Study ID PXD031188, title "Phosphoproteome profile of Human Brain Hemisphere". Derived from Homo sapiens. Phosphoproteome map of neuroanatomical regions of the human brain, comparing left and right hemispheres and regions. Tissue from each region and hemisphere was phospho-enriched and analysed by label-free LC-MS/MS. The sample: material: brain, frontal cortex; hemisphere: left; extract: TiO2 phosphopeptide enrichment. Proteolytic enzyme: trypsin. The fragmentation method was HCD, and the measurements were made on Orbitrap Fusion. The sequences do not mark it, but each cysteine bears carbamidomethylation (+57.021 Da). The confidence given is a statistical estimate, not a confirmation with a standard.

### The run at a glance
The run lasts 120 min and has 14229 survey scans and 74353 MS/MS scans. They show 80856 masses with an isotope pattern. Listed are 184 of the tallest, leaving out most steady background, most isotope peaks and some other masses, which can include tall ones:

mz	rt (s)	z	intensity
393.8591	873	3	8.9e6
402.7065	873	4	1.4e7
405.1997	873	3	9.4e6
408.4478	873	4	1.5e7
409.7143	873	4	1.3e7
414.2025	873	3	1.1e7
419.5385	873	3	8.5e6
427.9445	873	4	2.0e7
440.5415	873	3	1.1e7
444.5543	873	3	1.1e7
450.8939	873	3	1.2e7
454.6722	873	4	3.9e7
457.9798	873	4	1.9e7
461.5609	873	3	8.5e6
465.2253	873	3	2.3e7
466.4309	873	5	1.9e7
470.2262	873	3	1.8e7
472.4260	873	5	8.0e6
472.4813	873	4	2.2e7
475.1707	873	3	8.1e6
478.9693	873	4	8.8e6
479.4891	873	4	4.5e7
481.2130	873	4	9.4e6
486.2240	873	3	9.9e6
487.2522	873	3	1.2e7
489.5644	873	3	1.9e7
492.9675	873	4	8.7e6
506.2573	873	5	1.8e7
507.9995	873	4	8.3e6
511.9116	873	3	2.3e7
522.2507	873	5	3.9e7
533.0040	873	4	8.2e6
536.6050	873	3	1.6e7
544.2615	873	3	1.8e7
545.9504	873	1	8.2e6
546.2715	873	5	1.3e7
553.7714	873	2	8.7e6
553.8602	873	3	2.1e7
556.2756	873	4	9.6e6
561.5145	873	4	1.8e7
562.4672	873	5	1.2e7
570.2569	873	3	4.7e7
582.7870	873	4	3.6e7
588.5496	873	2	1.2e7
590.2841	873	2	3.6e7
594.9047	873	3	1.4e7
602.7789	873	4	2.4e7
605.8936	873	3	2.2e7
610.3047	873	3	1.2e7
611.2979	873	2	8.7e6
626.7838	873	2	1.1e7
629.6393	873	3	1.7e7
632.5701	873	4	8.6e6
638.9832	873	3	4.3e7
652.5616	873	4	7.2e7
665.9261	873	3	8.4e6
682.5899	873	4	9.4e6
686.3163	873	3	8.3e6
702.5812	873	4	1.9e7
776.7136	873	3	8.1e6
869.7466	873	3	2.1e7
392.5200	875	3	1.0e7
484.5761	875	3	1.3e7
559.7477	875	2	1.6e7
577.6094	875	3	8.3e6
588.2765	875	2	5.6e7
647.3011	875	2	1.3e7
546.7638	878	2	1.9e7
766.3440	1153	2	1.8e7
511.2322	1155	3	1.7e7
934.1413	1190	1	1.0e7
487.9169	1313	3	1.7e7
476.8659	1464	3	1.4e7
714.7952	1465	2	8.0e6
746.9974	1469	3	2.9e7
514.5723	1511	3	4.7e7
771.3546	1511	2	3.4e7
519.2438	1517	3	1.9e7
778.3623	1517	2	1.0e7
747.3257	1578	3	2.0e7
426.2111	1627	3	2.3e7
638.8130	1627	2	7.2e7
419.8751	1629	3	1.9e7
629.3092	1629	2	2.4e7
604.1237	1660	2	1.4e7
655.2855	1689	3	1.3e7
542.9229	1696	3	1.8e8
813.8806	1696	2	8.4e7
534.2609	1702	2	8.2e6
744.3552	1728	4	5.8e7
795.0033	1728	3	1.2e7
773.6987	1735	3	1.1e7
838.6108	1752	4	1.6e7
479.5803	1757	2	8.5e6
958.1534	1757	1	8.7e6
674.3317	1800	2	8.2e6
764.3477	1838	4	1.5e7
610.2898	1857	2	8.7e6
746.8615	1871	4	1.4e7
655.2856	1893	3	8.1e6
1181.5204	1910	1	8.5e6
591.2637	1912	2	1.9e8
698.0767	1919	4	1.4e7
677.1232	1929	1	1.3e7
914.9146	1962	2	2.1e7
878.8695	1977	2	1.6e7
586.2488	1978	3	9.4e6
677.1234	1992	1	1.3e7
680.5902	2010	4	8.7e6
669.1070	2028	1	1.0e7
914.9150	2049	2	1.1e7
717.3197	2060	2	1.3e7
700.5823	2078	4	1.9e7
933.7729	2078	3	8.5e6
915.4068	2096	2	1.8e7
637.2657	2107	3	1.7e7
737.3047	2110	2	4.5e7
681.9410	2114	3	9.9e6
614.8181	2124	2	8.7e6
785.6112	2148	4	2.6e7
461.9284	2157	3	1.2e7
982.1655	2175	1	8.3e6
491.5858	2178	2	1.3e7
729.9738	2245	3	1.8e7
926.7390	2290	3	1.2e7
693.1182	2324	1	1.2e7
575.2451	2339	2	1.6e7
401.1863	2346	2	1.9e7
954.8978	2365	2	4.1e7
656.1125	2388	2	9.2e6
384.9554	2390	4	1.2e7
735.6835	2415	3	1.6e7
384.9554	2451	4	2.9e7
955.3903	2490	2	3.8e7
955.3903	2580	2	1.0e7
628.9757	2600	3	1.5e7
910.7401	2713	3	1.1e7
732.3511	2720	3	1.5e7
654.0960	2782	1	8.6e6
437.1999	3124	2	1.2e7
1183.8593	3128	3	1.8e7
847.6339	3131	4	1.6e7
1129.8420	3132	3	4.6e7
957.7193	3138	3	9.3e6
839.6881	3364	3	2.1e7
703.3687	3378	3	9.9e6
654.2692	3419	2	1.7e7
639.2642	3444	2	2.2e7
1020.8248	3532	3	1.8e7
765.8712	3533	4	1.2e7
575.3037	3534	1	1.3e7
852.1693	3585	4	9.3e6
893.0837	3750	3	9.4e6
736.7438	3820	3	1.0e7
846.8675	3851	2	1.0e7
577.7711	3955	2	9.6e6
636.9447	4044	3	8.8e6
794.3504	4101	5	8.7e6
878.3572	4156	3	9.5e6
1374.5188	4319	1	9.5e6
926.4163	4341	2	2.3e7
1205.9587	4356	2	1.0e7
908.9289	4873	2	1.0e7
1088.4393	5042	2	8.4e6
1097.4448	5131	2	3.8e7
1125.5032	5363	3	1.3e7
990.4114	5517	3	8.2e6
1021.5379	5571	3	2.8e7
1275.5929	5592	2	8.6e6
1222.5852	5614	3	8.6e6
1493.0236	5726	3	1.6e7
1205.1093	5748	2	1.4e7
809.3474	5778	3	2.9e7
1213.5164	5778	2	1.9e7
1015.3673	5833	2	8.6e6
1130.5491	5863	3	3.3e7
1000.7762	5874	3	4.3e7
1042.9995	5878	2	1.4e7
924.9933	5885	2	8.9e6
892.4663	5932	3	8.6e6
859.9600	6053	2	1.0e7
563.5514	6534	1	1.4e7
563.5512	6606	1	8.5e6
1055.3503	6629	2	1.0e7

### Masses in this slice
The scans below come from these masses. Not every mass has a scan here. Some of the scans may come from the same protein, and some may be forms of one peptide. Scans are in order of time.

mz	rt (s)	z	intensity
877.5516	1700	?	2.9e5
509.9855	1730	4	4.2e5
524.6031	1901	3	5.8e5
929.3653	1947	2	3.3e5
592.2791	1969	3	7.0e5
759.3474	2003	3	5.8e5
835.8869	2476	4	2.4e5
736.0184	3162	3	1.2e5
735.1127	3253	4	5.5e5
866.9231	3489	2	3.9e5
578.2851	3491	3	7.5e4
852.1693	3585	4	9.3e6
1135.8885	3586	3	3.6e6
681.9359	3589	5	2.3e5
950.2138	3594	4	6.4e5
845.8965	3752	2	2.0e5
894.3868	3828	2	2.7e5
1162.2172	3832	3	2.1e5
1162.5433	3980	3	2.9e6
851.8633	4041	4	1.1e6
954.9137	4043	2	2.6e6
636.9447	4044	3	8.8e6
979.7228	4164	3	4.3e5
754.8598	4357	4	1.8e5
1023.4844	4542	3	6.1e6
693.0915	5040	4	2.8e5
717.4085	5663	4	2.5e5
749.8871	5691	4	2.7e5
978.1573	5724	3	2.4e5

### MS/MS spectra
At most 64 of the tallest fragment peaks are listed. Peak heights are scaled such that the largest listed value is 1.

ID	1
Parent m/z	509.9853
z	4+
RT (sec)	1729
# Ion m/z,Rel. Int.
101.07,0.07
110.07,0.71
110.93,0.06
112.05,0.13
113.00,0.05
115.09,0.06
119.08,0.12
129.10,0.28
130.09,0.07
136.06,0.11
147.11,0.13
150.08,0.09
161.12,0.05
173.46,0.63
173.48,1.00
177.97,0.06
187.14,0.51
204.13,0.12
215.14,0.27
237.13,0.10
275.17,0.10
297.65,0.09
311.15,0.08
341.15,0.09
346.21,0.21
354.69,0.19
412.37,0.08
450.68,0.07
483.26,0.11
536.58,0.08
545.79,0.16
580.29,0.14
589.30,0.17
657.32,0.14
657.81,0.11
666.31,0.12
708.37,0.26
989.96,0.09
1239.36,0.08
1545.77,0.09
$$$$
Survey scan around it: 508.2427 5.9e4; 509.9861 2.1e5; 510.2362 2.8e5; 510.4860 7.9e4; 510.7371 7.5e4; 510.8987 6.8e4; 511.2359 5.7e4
Ions assigned: 110.07 [imm(H)], 187.14 [a2], 129.10 [y1-H2O], 215.14 [b2], 708.37 [y7], 346.21 [y4], 354.69 [y7++], 147.11 [y1], 204.13 [y2], 657.81 [y13-H3PO4++], 483.26 [y5], 275.17 [y3], 237.13 [VH internal], 297.65 [y6-NH3++], 130.09 [y1-NH3], 101.07 [imm(Q)]
Top hit: TLVHSSS(ph)DGHIDPQHAAGK
Conf.: 75%
Other contenders: TLVHSS(ph)SDGHIDPQHAAGK 10%; TLVHS(ph)SSDGHIDPQHAAGK 5%
From: TGF-beta-activated kinase 1 and MAP3K7-binding protein 3 (TAB3, Q8N5C8)

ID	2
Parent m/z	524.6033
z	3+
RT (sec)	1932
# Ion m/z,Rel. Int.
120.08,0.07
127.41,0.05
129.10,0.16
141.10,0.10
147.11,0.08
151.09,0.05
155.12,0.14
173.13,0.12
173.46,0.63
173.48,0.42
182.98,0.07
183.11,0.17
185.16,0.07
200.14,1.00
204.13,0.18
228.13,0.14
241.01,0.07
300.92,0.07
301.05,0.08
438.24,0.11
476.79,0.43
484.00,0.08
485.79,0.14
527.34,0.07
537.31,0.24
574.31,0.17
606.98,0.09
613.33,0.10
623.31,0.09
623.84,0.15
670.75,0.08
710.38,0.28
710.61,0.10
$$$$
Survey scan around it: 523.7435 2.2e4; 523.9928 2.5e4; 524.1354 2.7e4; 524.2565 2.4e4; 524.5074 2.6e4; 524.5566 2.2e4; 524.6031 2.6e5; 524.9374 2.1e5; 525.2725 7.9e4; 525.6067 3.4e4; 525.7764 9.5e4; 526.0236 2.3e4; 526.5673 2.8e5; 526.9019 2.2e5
Ions assigned: 200.14 [a2], 710.38 [y7], 204.13 [y2], 574.31 [y11-H3PO4++], 129.10 [y1-H2O], 623.84 [y12-H3PO4++], 228.13 [b2], 613.33 [y6], 623.31 [y11++], 147.11 [y1]
Top hit: NIVT(ph)PRTPPPSQGK
Conf.: 50%
Other contenders: NIVTPRT(ph)PPPSQGK 35%
From: Myelin basic protein (MBP, P02686)

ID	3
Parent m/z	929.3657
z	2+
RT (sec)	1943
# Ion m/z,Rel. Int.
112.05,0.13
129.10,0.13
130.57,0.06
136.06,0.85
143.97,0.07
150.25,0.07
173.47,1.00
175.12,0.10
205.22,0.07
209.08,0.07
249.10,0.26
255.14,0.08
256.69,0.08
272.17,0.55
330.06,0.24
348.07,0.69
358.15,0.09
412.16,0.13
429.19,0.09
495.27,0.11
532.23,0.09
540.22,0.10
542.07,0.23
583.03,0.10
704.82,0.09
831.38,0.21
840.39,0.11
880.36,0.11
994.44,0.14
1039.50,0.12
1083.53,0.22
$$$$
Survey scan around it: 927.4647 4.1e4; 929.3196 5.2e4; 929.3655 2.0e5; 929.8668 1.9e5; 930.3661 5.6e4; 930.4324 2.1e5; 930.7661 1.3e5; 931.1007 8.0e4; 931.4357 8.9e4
Ions assigned: 272.17 [y2], 249.10 [b2], 412.16 [b3], 880.36 [y8], 495.27 [y5-H3PO4], 540.22 [b4], 175.12 [y1], 429.19 [HYQ internal], 255.14 [y2-NH3]
Top hit: (pyro)-QHYQKET(ph)ESAPGS(ph)PR
Conf.: 60%
Other contenders: (pyro)-QHYQKETES(ph)APGS(ph)PR 35%
From: La-related protein 1 (LARP1, Q6PKG0)

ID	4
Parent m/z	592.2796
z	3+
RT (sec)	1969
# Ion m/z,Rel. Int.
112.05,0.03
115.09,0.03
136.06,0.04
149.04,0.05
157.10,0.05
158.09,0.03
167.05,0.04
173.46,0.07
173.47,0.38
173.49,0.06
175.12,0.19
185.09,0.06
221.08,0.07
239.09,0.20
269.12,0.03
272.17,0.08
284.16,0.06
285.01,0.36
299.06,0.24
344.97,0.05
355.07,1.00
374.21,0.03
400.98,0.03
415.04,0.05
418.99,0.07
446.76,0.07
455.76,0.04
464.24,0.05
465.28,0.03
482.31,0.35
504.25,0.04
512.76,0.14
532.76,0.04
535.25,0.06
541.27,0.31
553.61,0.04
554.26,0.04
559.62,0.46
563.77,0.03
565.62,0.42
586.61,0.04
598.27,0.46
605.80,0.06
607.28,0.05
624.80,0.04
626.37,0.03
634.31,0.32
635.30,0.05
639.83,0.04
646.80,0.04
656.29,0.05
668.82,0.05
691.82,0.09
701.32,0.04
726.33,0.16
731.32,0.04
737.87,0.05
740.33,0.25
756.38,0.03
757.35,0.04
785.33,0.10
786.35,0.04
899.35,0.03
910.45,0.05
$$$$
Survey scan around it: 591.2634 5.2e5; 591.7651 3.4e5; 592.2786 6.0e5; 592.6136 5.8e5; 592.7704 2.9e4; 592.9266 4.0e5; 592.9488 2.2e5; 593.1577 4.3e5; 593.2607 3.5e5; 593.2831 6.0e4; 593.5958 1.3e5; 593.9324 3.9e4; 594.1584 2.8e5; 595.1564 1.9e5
Ions assigned: 559.62 [precursor-H3PO4+++], 598.27 [b10-H3PO4++], 482.31 [y4], 175.12 [y1], 785.33 [b6], 446.76 [y8-H3PO4++], 535.25 [b8++], 656.29 [b5], 646.80 [b11-H3PO4++], 586.61 [precursor-NH3+++], 639.83 [y11-H3PO4++], 563.77 [b9++], 465.28 [y4-NH3], 158.09 [y1-NH3]
Top hit: (ac)-AERQEEQRGS(ph)PPLR
Conf.: 99%
From: Ganglioside-induced differentiation-associated protein 1 (GDAP1, Q8TB36)

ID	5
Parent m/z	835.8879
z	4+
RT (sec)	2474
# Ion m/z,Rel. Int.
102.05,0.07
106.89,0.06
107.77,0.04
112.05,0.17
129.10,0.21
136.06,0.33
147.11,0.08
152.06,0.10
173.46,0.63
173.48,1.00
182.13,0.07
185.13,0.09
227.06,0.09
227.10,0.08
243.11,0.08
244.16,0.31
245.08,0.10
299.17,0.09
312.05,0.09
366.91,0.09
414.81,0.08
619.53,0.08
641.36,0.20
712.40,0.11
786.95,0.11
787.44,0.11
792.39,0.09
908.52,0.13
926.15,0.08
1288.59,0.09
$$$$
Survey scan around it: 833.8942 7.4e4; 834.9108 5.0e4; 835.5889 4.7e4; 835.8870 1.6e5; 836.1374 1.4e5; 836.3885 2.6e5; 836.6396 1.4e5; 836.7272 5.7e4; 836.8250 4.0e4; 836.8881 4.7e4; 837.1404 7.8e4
Ions assigned: 244.16 [y2], 129.10 [y1-H2O], 641.36 [y6], 908.52 [y9], 786.95 [y15-H3PO4++], 712.40 [y7], 299.17 [b3], 185.13 [b2], 147.11 [y1], 102.05 [imm(E)]
Top hit: LANQDEGPEDEEDEVPKKQNS(ph)PVAPTAQPK
Conf.: 90%
From: Coiled-coil and C2 domain-containing protein 1A (CC2D1A, Q6P1N0)

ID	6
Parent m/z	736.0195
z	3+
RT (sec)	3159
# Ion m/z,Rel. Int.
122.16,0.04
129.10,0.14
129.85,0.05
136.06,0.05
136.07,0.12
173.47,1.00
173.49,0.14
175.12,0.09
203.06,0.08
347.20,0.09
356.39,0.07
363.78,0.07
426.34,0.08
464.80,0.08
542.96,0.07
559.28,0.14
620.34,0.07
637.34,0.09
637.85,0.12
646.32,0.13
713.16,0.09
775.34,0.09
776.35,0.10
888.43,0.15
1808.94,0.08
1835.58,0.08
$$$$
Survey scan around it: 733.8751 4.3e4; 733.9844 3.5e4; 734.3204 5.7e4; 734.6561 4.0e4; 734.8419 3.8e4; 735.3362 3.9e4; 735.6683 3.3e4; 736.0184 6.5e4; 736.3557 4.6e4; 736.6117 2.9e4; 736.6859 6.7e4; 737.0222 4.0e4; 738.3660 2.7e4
Ions assigned: 888.43 [y8], 559.28 [y5], 646.32 [y6], 175.12 [y1], 347.20 [y3], 775.34 [y7], 203.06 [b2]
Top hit: SDSQQAVKS(ph)PPLLESPDATR
Conf.: 75%
Other contenders: SDS(ph)QQAVKSPPLLESPDATR 10%
From: Sorting nexin-17 (SNX17, Q15036)

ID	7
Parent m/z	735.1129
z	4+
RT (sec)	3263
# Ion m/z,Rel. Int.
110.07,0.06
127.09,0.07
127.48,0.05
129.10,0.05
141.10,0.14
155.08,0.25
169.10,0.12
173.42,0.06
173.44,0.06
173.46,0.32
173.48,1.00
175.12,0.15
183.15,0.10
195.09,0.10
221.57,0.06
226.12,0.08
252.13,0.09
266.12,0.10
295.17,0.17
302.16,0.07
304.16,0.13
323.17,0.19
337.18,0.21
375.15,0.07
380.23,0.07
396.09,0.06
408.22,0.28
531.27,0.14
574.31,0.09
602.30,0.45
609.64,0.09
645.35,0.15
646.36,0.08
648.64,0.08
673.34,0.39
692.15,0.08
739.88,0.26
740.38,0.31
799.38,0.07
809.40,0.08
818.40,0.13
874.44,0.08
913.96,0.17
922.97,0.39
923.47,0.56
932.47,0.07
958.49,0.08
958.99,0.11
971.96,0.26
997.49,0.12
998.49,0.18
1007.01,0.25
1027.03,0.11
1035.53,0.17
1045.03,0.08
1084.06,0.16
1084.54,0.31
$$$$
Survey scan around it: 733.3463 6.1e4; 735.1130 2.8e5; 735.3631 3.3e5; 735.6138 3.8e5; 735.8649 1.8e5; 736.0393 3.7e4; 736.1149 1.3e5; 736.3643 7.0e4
Ions assigned: 923.47 [y16-H3PO4++ 13C], 602.30 [b7], 922.97 [y16-H3PO4++], 673.34 [b8], 740.38 [y12++ 13C], 408.22 [PPAAA internal], 739.88 [y12++], 971.96 [y16++], 155.08 [PG internal], 1007.01 [y18-H3PO4++], 337.18 [APPA internal], 323.17 [PPQ internal], 1035.53 [y19-H3PO4++], 1084.06 [y20-H3PO4++], 645.35 [a8], 175.12 [y1], 531.27 [b6], 141.10 [AP-CO internal], 304.16 [y2], 169.10 [AP internal], 997.49 [y8], 958.99 [y17-H3PO4++ 13C], 195.09 [b2], 266.12 [b3], 252.13 [PGP internal], 809.40 [b10-H2O], 874.44 [y15-H3PO4++], 958.49 [y17-H3PO4++], 226.12 [PQ internal], 127.09 [PG-CO internal], 110.07 [imm(H)]
Top hit: GHAPPAAAPGPAPLSS(ph)PVREPPQLEEER
Conf.: 75%
Other contenders: GHAPPAAAPGPAPLS(ph)SPVREPPQLEEER 20%
From: Transmembrane protein 163 (TMEM163, Q8TC26)

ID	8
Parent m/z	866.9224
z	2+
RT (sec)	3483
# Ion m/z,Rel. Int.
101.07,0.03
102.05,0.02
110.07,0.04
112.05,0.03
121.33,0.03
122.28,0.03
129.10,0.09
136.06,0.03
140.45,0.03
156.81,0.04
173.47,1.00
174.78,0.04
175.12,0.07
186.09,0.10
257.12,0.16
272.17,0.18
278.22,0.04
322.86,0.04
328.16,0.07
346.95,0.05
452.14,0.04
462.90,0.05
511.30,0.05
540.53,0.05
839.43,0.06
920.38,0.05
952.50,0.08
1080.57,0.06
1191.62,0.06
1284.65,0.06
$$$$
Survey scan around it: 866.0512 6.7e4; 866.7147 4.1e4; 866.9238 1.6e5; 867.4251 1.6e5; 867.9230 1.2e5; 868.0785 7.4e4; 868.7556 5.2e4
Ions assigned: 272.17 [y2], 257.12 [b3], 186.09 [b2], 175.12 [y1], 328.16 [b4], 839.43 [y8-H3PO4], 1080.57 [y10-H3PO4], 511.30 [y5-H3PO4], 920.38 [y8-NH3], 101.07 [imm(Q)], 102.05 [imm(E)]
Top hit: GQAAVQQLQAEGLS(ph)PR
Conf.: 99%
From: Carbonyl reductase [NADPH] 1 (CBR1, P16152) (or a close relative)

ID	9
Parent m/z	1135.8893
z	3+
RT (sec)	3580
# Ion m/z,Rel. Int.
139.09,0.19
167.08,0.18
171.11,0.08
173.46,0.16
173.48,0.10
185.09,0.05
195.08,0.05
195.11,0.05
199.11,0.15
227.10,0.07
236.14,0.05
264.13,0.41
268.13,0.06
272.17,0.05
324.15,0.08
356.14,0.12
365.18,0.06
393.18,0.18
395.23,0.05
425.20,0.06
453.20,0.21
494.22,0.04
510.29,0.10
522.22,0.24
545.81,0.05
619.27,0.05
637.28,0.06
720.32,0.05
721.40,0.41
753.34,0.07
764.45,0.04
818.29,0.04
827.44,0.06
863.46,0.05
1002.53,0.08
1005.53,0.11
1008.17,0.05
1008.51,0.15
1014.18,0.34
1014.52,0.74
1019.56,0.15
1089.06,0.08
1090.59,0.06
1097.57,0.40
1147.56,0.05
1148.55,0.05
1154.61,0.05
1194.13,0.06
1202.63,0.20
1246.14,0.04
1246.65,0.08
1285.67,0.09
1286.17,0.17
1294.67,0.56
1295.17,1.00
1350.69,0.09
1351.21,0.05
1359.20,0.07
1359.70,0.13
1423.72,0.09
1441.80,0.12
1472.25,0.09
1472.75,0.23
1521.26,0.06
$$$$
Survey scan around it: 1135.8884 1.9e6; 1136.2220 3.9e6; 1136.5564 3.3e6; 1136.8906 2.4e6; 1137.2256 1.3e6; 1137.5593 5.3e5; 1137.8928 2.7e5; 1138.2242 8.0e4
Ions assigned: 721.40 [y14++], 1097.57 [y22++], 453.20 [PPEE internal], 1202.63 [y24++], 1286.17 [y26-H3PO4++ 13C], 199.11 [b2], 1019.56 [y10], 1441.80 [y14], 356.14 [PEE internal], 1005.53 [y20++], 510.29 [y10++], 1285.67 [y26-H3PO4++], 324.15 [PPE internal], 171.11 [a2], 1089.06 [y22-NH3++], 637.28 [PSPPEE internal], 365.18 [b4-H2O], 1194.13 [y24-NH3++], 268.13 [b3-H2O], 827.44 [y16++], 545.81 [y11++], 395.23 [PLPS internal], 272.17 [y2], 720.32 [b7-H2O], 764.45 [y7]
Top hit: TPSPPEEPS(ph)PLPSPTASPN(deam)HTLAPASPAPARPR
Conf.: 90%
From: Amphiphysin (AMPH, P49418)

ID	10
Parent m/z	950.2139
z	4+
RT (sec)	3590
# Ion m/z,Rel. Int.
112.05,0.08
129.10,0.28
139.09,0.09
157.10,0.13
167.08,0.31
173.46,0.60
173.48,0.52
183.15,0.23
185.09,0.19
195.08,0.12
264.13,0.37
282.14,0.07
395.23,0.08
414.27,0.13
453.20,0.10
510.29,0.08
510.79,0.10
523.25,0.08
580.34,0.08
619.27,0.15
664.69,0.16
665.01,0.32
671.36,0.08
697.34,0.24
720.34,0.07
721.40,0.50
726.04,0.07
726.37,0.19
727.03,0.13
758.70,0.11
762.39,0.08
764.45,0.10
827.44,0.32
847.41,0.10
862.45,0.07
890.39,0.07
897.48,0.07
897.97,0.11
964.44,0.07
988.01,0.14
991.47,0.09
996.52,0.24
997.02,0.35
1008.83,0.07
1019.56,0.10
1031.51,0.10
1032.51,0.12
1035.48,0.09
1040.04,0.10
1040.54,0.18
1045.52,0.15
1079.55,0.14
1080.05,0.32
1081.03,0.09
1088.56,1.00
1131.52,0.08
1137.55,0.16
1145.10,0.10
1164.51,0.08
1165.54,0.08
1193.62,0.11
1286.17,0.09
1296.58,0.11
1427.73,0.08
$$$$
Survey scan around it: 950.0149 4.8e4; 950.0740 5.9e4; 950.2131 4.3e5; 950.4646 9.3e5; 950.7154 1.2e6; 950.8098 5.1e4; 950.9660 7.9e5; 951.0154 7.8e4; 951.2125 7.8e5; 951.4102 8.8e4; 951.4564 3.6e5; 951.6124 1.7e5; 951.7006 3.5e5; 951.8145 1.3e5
Against scan 9, this peptide measures about 392.18 Da heavier. Shared peaks include scan 9's y7, y10, y10++, y14++ and y16++.
Ions assigned: 1088.56 [y22-H3PO4++], 721.40 [y14++], 264.13 [PSP-H2O internal], 997.02 [y20-NH3++], 827.44 [y16++], 996.52 [y20-H2O++], 1040.54 [y21-H3PO4++ 13C], 1137.55 [y22++], 414.27 [b4], 1032.51 [b10-H3PO4], 897.97 [y18-NH3++], 1193.62 [y24-H3PO4++], 758.70 [y22+++], 1296.58 [b12-H2O], 764.45 [y7], 1019.56 [y10], 1145.10 [y23-H3PO4++], 453.20 [PPEE internal], 1040.04 [y21-H3PO4++], 510.79 [y10++ 13C], 395.23 [PSPL internal], 762.39 [b15-H3PO4++], 580.34 [b6-H3PO4], 510.29 [y10++], 282.14 [PSP internal], 862.45 [y17-NH3++], 897.48 [y18-H2O++]
Top hit: IAKTPS(ph)PPEEPSPLPS(ph)PTASPN(deam)HTLAPASPAPARPR
Conf.: 65%
From: Amphiphysin (AMPH, P49418), if the peptide is right

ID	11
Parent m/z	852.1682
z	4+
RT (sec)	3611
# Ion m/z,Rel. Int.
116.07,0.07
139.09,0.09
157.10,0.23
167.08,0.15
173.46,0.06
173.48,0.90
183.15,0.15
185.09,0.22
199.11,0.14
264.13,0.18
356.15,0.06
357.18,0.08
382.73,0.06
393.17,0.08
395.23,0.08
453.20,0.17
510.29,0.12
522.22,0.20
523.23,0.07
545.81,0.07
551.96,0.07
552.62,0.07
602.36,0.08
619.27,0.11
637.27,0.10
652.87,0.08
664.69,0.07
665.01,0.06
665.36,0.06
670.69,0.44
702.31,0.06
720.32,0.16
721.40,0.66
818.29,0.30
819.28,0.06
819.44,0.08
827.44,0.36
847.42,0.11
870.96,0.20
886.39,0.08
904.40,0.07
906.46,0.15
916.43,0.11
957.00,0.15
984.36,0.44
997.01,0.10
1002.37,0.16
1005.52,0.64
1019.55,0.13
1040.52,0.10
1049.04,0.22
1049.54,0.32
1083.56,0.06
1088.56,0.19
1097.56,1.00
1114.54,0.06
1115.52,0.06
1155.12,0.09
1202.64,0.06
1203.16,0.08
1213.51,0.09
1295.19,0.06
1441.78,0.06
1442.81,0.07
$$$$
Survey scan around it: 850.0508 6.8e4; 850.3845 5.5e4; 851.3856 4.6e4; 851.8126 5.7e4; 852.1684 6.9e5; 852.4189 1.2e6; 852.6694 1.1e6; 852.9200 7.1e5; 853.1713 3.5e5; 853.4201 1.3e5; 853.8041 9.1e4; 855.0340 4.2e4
Same neutral mass as scan 9, at another charge. The peaks in common include scan 9's y10++, y11++, y14, y14++, y16++, y20++, y22++ and y24++.
Ions assigned: 1097.56 [y22++], 721.40 [y14++], 1005.52 [y20++], 670.69 [y20+++], 984.36 [b9-H2O], 827.44 [y16++], 1049.54 [y21++ 13C], 157.10 [PS-CO internal], 185.09 [PS internal], 1049.04 [y21++], 870.96 [y17++], 1088.56 [y22-H2O++], 453.20 [PPEE internal], 1002.37 [b9], 720.32 [b7-H2O], 957.00 [y19++], 167.08 [PS-H2O internal], 906.46 [y18++], 199.11 [b2], 510.29 [y10++], 997.01 [y20-NH3++], 1040.52 [y21-NH3++], 357.18 [SPTA internal], 652.87 [y13++], 395.23 [PLPS internal], 551.96 [y16+++], 904.40 [b9-H3PO4], 545.81 [y11++], 356.15 [PEE internal], 1202.64 [y24++], 382.73 [y7++], 1114.54 [b11-H3PO4], 1441.78 [y14]
Top hit: TPSPPEEPS(ph)PLPSPTASPN(deam)HTLAPASPAPARPR
Conf.: 90%
From: Amphiphysin (AMPH, P49418)

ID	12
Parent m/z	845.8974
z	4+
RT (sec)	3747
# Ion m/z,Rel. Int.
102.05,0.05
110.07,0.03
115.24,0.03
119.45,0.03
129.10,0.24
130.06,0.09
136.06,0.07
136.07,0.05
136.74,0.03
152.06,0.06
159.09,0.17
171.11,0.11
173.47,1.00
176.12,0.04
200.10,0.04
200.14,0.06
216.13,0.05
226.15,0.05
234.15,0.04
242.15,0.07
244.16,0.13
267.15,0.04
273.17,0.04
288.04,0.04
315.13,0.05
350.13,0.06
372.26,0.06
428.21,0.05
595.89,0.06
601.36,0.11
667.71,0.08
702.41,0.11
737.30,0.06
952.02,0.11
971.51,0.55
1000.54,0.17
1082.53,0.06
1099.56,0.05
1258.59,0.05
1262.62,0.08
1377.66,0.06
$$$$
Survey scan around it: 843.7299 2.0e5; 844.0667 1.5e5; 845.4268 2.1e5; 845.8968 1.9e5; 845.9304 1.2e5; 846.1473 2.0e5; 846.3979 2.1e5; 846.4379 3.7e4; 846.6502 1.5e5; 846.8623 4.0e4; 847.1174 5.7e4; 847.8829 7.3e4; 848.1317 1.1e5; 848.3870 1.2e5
Ions assigned: 129.10 [y1-H2O], 159.09 [imm(W)], 1000.54 [y18++], 244.16 [y2], 952.02 [y17++], 601.36 [y6], 702.41 [y7], 372.26 [y3], 102.05 [imm(E)], 226.15 [y2-H2O], 216.13 [b2]
Top hit: SKSS(ph)PTS(ph)PTSCTPPPRPPVLEEWTSAAKPK
Conf.: 20%
Other contenders: SKSS(ph)PTSPTSCT(ph)PPPRPPVLEEWTSAAKPK 10%; SKSSPTS(ph)PTSCT(ph)PPPRPPVLEEWTSAAKPK 10%; SKSS(ph)PTSPTS(ph)CTPPPRPPVLEEWTSAAKPK 5%
From: RAS guanyl-releasing protein 2 (RASGRP2, Q7LDG7), if the peptide is right

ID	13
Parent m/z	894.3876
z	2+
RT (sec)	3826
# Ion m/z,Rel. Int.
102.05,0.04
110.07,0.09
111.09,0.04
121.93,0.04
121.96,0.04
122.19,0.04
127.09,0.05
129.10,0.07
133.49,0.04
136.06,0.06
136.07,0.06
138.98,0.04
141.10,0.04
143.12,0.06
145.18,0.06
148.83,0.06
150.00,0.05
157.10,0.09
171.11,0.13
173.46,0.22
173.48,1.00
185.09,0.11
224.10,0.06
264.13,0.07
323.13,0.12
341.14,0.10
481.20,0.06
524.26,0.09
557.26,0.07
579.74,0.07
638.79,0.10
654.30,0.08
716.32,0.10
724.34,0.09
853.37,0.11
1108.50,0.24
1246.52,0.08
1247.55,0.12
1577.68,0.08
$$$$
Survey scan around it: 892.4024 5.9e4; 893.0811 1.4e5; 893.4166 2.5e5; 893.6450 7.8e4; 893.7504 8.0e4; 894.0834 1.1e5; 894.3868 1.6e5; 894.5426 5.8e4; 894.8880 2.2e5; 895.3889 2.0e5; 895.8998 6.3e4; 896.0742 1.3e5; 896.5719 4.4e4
Ions assigned: 1108.50 [y9], 171.11 [b2], 853.37 [y6], 524.26 [y3], 724.34 [y5], 1246.52 [b13-H2O], 143.12 [a2], 136.07 [imm(Y)], 102.05 [imm(E)]
Top hit: VAAPSSS(ph)PSAEAEYWR
Conf.: 60%
Other contenders: VAAPS(ph)SSPSAEAEYWR 20%; VAAPSS(ph)SPSAEAEYWR 10%
From: Brefeldin A-inhibited guanine nucleotide-exchange protein 3 (ARFGEF3, Q5TH69)

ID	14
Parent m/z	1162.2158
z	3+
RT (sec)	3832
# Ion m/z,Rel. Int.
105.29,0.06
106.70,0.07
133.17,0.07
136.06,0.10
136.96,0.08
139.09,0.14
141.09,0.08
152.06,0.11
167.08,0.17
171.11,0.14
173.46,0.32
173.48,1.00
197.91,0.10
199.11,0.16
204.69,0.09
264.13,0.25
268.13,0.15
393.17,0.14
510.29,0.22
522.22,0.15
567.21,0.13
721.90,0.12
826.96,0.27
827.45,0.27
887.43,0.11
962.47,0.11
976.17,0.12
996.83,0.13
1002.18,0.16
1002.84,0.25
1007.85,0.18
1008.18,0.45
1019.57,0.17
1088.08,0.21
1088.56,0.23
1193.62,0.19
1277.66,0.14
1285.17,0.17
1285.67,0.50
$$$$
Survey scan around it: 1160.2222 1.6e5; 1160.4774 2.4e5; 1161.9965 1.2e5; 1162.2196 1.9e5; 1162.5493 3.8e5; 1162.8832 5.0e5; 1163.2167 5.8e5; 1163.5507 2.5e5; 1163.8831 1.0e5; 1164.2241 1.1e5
Ions assigned: 1285.67 [y25++], 826.96 [y16++], 510.29 [y10++], 1088.08 [y22-H3PO4++], 1193.62 [y23++], 1285.17 [y26-H3PO4++], 1019.57 [y10], 199.11 [b2], 268.13 [b3-H3PO4], 171.11 [a2]
Top hit: TPS(ph)PPEEPSPLPSPTAS(ph)PNHTLAPASPAPARPR
Conf.: 40%
Other contenders: TPS(ph)PPEEPSPLPS(ph)PTASPNHTLAPASPAPARPR 25%; TPS(ph)PPEEPSPLPSPT(ph)ASPNHTLAPASPAPARPR 5%
From: Amphiphysin (AMPH, P49418), if the peptide is right

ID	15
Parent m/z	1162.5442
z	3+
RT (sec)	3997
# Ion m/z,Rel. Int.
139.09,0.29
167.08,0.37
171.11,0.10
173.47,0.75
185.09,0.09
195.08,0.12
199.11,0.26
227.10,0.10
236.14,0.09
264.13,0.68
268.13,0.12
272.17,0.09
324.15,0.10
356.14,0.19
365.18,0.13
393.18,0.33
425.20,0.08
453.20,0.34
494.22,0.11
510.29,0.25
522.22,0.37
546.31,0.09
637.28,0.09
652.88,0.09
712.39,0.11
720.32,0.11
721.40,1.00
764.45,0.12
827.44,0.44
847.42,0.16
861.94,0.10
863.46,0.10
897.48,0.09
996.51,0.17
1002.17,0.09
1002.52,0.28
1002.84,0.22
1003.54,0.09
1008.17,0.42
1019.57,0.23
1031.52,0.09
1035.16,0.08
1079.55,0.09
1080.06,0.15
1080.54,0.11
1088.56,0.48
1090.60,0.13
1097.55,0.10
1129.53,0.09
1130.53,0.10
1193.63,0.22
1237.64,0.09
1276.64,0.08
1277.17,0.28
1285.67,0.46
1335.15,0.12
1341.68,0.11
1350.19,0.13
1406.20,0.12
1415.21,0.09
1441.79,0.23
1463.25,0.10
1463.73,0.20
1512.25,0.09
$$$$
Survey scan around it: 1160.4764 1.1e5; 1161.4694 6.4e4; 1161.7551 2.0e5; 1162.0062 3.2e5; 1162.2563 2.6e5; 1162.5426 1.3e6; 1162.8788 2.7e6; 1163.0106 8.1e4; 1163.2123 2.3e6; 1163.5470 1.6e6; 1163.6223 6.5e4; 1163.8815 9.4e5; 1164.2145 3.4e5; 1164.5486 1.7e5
Relative to scan 9, this peptide measures about 79.96 Da heavier. Shared peaks include that scan's b2, y2, y7, y10, y10++, y14, y14++ and y16++.
Ions assigned: 721.40 [y14++], 1088.56 [y22-H3PO4++], 1285.67 [y26-H3PO4++], 827.44 [y16++], 167.08 [PS-H2O internal], 453.20 [PPEE internal], 199.11 [b2], 510.29 [y10++], 1441.79 [y14], 1019.57 [y10], 1193.63 [y24-H3PO4++], 356.14 [PEE internal], 996.51 [y20-H3PO4++], 365.18 [b4-H3PO4], 1090.60 [y11], 1350.19 [y27-H3PO4++], 268.13 [b3-H3PO4], 764.45 [y7], 720.32 [b7-H3PO4], 712.39 [y14-H2O++], 324.15 [PPE internal], 227.10 [PE internal], 861.94 [y17-H2O++], 1463.25 [y29-H3PO4++], 171.11 [a2], 185.09 [PS internal], 272.17 [y2], 652.88 [y13++], 897.48 [y18-H2O++], 637.28 [PPEEPS internal]
Top hit: TPS(ph)PPEEPSPLPSPT(ph)ASPN(deam)HTLAPASPAPARPR
Conf.: 90%
From: Amphiphysin (AMPH, P49418)

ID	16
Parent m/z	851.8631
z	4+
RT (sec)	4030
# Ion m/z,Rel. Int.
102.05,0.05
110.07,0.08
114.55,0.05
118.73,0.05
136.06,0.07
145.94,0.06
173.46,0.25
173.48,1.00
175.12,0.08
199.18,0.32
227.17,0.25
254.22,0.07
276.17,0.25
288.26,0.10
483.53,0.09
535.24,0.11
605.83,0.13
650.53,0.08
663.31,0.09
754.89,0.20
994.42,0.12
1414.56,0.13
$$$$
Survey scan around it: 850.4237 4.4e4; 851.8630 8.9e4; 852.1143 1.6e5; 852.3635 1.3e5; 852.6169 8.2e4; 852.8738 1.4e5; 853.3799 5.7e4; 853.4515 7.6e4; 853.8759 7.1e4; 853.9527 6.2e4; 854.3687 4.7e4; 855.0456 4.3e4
Ions assigned: 199.18 [a2], 227.17 [b2], 276.17 [y2], 1414.56 [y13], 535.24 [y5], 663.31 [y6], 110.07 [imm(H)], 175.12 [y1], 102.05 [imm(E)]
Top hit: LLTPDEIKQS(ph)PDEFCHSDFEDASQGSDTR
Conf.: 40%
Other contenders: LLT(ph)PDEIKQSPDEFCHSDFEDASQGSDTR 15%
From: BTB/POZ domain-containing protein KCTD16 (KCTD16, Q68DU8), if the peptide is right

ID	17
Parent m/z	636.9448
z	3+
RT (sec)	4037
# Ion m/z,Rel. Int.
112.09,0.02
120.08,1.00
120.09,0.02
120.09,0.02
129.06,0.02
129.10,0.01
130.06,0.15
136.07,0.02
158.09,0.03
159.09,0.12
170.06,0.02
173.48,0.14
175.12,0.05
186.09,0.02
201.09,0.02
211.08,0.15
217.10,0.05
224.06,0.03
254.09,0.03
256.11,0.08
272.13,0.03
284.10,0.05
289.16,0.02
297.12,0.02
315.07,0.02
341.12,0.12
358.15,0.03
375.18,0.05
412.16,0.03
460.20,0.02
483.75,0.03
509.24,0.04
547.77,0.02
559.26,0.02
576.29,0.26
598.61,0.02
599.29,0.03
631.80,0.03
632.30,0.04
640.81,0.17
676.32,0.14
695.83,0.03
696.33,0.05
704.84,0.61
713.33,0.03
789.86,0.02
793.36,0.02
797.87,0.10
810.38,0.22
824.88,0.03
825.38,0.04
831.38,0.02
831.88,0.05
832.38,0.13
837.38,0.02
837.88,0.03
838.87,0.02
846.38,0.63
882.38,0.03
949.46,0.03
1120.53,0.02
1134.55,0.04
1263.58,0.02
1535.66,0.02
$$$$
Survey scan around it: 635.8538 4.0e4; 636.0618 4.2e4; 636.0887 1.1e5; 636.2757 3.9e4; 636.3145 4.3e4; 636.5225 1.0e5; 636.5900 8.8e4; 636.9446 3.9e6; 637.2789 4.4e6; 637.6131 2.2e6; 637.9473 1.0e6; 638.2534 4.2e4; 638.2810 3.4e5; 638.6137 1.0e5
Ions assigned: 120.08 [imm(F)], 704.84 [y14++], 576.29 [y11++], 810.38 [y8], 640.81 [y12++], 676.32 [y13++], 832.38 [y16-H3PO4++], 159.09 [imm(W)], 797.87 [y15++], 217.10 [b2-H3PO4], 175.12 [y1], 696.33 [y14-NH3++], 509.24 [y5], 1134.55 [y11-NH3], 632.30 [y12-NH3++], 483.75 [y9++], 272.13 [y3-NH3], 695.83 [y14-H2O++], 158.09 [y1-NH3], 949.46 [y9-NH3], 631.80 [y12-H2O++], 713.33 [y7], 112.09 [imm(R-NH3)], 793.36 [y8-NH3], 315.07 [b2], 289.16 [y3], 1263.58 [y12-NH3], 547.77 [y10++], 136.07 [imm(Y)], 460.20 [b4-H3PO4], 129.06 [GA internal], 186.09 [GQ internal], 201.09 [AE internal]
Top hit: FS(ph)WGAEGQRPGFGYGGR
Conf.: 99%
From: Myelin basic protein (MBP, P02686)

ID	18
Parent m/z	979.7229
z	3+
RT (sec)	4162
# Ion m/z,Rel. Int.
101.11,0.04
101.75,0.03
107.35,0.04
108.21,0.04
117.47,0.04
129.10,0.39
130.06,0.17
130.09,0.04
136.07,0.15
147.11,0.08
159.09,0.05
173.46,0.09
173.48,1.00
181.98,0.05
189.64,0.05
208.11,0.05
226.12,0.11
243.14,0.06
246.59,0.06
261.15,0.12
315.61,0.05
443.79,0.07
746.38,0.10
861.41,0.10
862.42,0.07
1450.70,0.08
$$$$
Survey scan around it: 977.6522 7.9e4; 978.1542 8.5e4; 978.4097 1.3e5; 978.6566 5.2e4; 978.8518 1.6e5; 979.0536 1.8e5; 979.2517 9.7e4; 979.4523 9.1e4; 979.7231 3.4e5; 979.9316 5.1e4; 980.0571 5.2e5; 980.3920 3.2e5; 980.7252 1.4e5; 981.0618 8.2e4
Ions assigned: 129.10 [y1-H2O], 136.07 [imm(Y)], 261.15 [y2], 226.12 [b2-NH3], 746.38 [y6], 861.41 [y7], 147.11 [y1], 243.14 [b2], 159.09 [imm(W)], 130.09 [y1-NH3], 101.11 [a1]
Top hit: KNT(ph)FTAWSDEES(ph)DYEIDDRDVNK
Conf.: 10%
Other contenders: KNTFTAWS(ph)DEES(ph)DYEIDDRDVNK 10%; KNT(ph)FTAWS(ph)DEESDYEIDDRDVNK 5%; KNTFTAWSDEES(ph)DY(ph)EIDDRDVNK 5%
From: La-related protein 1 (LARP1, Q6PKG0), if the peptide is right

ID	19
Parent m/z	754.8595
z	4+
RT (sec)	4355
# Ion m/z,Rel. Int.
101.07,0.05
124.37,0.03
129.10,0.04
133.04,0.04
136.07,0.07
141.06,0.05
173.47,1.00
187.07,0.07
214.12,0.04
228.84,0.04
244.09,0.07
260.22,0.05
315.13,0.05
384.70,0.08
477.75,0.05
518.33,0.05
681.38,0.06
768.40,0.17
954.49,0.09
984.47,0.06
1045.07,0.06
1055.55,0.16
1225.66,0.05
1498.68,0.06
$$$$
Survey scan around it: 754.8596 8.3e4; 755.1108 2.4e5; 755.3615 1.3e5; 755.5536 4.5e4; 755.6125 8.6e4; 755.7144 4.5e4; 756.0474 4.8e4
Ions assigned: 768.40 [y7], 1055.55 [y10], 954.49 [y9], 384.70 [y7++], 187.07 [b2], 136.07 [imm(Y)], 681.38 [y6], 477.75 [y9++], 1225.66 [y12], 101.07 [imm(Q)], 315.13 [b3], 133.04 [imm(C(cam))]
Top hit: ADQELMTYSHDNIICGITSVSFSKSGR
Conf.: 90%
From: Guanine nucleotide-binding protein G(I)/G(S)/G(T) subunit beta-1 (GNB1, P62873)

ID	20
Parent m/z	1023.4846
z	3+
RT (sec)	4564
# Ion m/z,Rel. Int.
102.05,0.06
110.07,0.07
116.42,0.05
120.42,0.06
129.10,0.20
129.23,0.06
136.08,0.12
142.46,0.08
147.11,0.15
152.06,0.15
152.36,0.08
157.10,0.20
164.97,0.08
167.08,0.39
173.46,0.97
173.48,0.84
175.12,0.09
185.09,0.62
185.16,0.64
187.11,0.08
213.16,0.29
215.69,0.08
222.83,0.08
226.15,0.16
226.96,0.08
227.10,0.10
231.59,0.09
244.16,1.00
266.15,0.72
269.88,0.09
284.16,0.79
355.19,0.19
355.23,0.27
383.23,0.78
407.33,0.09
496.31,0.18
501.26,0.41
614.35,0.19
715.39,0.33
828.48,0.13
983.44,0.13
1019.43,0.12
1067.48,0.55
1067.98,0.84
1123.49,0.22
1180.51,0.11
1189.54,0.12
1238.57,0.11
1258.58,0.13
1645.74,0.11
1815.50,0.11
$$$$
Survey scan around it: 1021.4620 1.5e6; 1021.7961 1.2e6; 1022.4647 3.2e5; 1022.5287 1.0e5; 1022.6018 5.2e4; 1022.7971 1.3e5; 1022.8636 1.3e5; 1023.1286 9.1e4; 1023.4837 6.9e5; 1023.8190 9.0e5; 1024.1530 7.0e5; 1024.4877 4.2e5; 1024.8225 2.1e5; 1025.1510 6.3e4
Ions assigned: 244.16 [y2], 1067.98 [y20-H3PO4++ 13C], 284.16 [PSV internal], 383.23 [PSVV internal], 266.15 [PSV-H2O internal], 185.16 [a2], 1067.48 [y20-H3PO4++], 501.26 [y5], 715.39 [y7], 213.16 [b2], 129.10 [y1-H2O], 614.35 [y6], 355.19 [y3-H2O], 496.31 [b5], 226.15 [y2-H2O], 147.11 [y1], 983.44 [y18-H3PO4++], 828.48 [y8], 1645.74 [y15], 187.11 [y3++], 110.07 [imm(H)], 102.05 [imm(E)]
Top hit: VIPSVVIEPAS(ph)NHEEEGEN(deam)EITIGAEPK
Conf.: 70%
Other contenders: VIPSVVIEPAS(ph)N(deam)HEEEGENEITIGAEPK 15%
From: Amphiphysin (AMPH, P49418)

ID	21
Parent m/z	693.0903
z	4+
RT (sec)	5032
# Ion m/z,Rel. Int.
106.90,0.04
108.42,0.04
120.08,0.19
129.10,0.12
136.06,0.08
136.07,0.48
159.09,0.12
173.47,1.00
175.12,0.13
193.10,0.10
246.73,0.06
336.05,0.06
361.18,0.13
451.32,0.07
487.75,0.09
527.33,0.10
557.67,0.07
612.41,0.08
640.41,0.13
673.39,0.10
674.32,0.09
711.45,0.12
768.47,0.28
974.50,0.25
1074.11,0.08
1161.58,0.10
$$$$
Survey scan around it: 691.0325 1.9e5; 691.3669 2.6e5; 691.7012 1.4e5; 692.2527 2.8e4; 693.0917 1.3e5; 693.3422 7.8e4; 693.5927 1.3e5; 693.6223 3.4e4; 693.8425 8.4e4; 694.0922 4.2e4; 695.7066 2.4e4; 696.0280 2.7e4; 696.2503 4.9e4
Ions assigned: 136.07 [imm(Y)], 768.47 [b8], 974.50 [y8], 120.08 [imm(F)], 175.12 [y1], 361.18 [y3], 640.41 [b6], 159.09 [imm(W)], 711.45 [b7], 673.39 [y6], 527.33 [b5], 1161.58 [b11], 674.32 [y11++], 487.75 [y8++]
Top hit: SGRLLLAGYDDFNCNVWDALKADR
Conf.: 90%
From: Guanine nucleotide-binding protein G(I)/G(S)/G(T) subunit beta-1 (GNB1, P62873)

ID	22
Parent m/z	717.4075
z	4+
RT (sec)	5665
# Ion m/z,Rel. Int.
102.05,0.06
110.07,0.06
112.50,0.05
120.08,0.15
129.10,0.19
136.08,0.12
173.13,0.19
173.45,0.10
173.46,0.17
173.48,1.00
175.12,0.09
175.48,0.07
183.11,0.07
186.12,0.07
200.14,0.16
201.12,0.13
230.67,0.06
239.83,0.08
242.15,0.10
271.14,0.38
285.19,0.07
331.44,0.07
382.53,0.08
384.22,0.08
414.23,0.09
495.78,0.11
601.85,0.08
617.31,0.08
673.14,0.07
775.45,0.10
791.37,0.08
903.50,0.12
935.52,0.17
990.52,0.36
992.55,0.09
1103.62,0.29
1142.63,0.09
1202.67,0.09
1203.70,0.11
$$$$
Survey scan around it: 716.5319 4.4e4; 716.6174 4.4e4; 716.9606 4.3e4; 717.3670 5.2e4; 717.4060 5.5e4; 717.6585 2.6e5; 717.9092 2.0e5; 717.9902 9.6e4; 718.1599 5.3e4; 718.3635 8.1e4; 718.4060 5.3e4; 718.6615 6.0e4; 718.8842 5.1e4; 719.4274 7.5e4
Ions assigned: 271.14 [b3], 990.52 [y8], 1103.62 [y9], 129.10 [a2], 935.52 [y16++], 903.50 [y7], 495.78 [y8++], 775.45 [y6], 1202.67 [y10], 175.12 [y1], 414.23 [VGKE internal], 384.22 [b4], 601.85 [y10++], 285.19 [VGK internal], 102.05 [imm(E)]
Top hit: VGNLTVVGKEPESILQVLSQMEKIVR
Conf.: 90%
From: Aspartate aminotransferase, cytoplasmic (GOT1, P17174)

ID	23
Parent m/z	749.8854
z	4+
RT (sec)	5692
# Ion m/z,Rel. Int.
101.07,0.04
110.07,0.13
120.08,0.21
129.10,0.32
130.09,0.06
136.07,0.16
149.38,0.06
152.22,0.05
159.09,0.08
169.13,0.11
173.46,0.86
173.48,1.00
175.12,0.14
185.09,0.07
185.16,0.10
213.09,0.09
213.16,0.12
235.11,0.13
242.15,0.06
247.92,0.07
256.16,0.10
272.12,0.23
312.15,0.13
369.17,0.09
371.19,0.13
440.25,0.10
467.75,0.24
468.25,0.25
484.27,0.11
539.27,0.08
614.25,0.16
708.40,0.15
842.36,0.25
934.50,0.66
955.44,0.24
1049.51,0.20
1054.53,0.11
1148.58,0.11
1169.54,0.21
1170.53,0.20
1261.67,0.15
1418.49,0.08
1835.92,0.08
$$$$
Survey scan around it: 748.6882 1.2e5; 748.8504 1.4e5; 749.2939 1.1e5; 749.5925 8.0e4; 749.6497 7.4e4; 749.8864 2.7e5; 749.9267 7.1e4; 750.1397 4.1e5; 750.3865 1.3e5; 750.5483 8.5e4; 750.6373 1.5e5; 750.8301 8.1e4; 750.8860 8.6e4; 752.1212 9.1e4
Ions assigned: 934.50 [y7], 842.36 [b7], 955.44 [b8], 467.75 [y7++], 272.12 [VDG internal], 1169.54 [b10], 120.08 [imm(F)], 1049.51 [y8], 614.25 [b5], 136.07 [imm(Y)], 1261.67 [y10], 708.40 [y5], 175.12 [y1], 235.11 [a2], 312.15 [VDP internal], 110.07 [imm(H)], 213.16 [LV internal], 1054.53 [b9], 1148.58 [y9], 256.16 [GVV internal], 185.16 [LV-CO internal], 213.09 [DP internal], 185.09 [DP-CO internal]
Top hit: DFVDHIDLVDPVDGVVLVDPEYLKER
Conf.: 90%
From: Beta-arrestin-1 (ARRB1, P49407)

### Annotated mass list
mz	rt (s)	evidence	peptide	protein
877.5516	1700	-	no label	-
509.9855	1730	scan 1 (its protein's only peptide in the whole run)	TLVHSSS(ph)DGHIDPQHAAGK (site uncertain)	TAB3 (rests on one peptide)
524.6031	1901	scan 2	NIVT(ph)PRTPPPSQGK (site uncertain)	MBP
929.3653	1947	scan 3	(pyro)-QHYQKET(ph)ESAPGS(ph)PR (site uncertain)	LARP1
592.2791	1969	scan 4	(ac)-AERQEEQRGS(ph)PPLR	GDAP1
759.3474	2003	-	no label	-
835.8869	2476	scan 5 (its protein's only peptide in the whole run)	LANQDEGPEDEEDEVPKKQNS(ph)PVAPTAQPK	CC2D1A (rests on one peptide)
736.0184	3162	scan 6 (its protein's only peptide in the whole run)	SDSQQAVKS(ph)PPLLESPDATR (site uncertain)	SNX17 (rests on one peptide)
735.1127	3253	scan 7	GHAPPAAAPGPAPLSS(ph)PVREPPQLEEER (site uncertain)	TMEM163
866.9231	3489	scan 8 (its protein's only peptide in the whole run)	GQAAVQQLQAEGLS(ph)PR	CBR1 (or a close relative) (rests on one peptide)
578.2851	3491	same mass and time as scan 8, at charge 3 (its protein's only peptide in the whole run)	GQAAVQQLQAEGLS(ph)PR	CBR1 (or a close relative) (rests on one peptide)
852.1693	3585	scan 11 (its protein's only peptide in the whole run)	TPSPPEEPS(ph)PLPSPTASPN(deam)HTLAPASPAPARPR	AMPH (rests on one peptide)
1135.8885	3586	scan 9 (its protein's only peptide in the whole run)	TPSPPEEPS(ph)PLPSPTASPN(deam)HTLAPASPAPARPR	AMPH (rests on one peptide)
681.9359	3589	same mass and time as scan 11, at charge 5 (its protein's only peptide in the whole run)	TPSPPEEPS(ph)PLPSPTASPN(deam)HTLAPASPAPARPR	AMPH (rests on one peptide)
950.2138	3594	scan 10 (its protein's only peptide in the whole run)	IAKTPS(ph)PPEEPSPLPS(ph)PTASPN(deam)HTLAPASPAPARPR (uncertain)	AMPH, if the peptide is right (rests on one peptide)
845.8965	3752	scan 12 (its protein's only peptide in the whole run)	SKSS(ph)PTS(ph)PTSCTPPPRPPVLEEWTSAAKPK (only a guess)	RASGRP2, if the peptide is right (rests on one peptide)
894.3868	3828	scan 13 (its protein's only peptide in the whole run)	VAAPSSS(ph)PSAEAEYWR (site uncertain)	ARFGEF3 (rests on one peptide)
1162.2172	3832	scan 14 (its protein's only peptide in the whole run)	TPS(ph)PPEEPSPLPSPTAS(ph)PNHTLAPASPAPARPR (only a guess)	AMPH, if the peptide is right (rests on one peptide)
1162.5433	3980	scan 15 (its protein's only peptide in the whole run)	TPS(ph)PPEEPSPLPSPT(ph)ASPN(deam)HTLAPASPAPARPR	AMPH (rests on one peptide)
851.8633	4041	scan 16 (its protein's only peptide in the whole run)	LLTPDEIKQS(ph)PDEFCHSDFEDASQGSDTR (only a guess)	KCTD16, if the peptide is right (rests on one peptide)
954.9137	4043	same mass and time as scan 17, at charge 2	FS(ph)WGAEGQRPGFGYGGR	MBP
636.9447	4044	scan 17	FS(ph)WGAEGQRPGFGYGGR	MBP
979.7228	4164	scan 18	KNT(ph)FTAWSDEES(ph)DYEIDDRDVNK (only a guess)	LARP1, if the peptide is right
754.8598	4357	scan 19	ADQELMTYSHDNIICGITSVSFSKSGR	GNB1
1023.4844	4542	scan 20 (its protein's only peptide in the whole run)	VIPSVVIEPAS(ph)NHEEEGEN(deam)EITIGAEPK (uncertain)	AMPH (rests on one peptide)
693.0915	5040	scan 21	SGRLLLAGYDDFNCNVWDALKADR	GNB1
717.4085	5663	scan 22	VGNLTVVGKEPESILQVLSQMEKIVR	GOT1
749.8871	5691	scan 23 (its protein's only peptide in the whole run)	DFVDHIDLVDPVDGVVLVDPEYLKER	ARRB1 (rests on one peptide)
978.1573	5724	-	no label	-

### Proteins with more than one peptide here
- Scans 2 and 17: 2 peptides of Myelin basic protein (MBP, P02686). These scans cover residues 226-239 and 248-264 of its 304 residues.
- Scans 9, 11, 15 and 20: 2 peptides of Amphiphysin (AMPH, P49418). These scans cover residues 260-292 and 539-566 of its 695 residues. Scans 10 and 14 may belong here too.
- Scans 19 and 21: 2 peptides of Guanine nucleotide-binding protein G(I)/G(S)/G(T) subunit beta-1 (GNB1, P62873). These scans cover residues 257-304 of its 340 residues.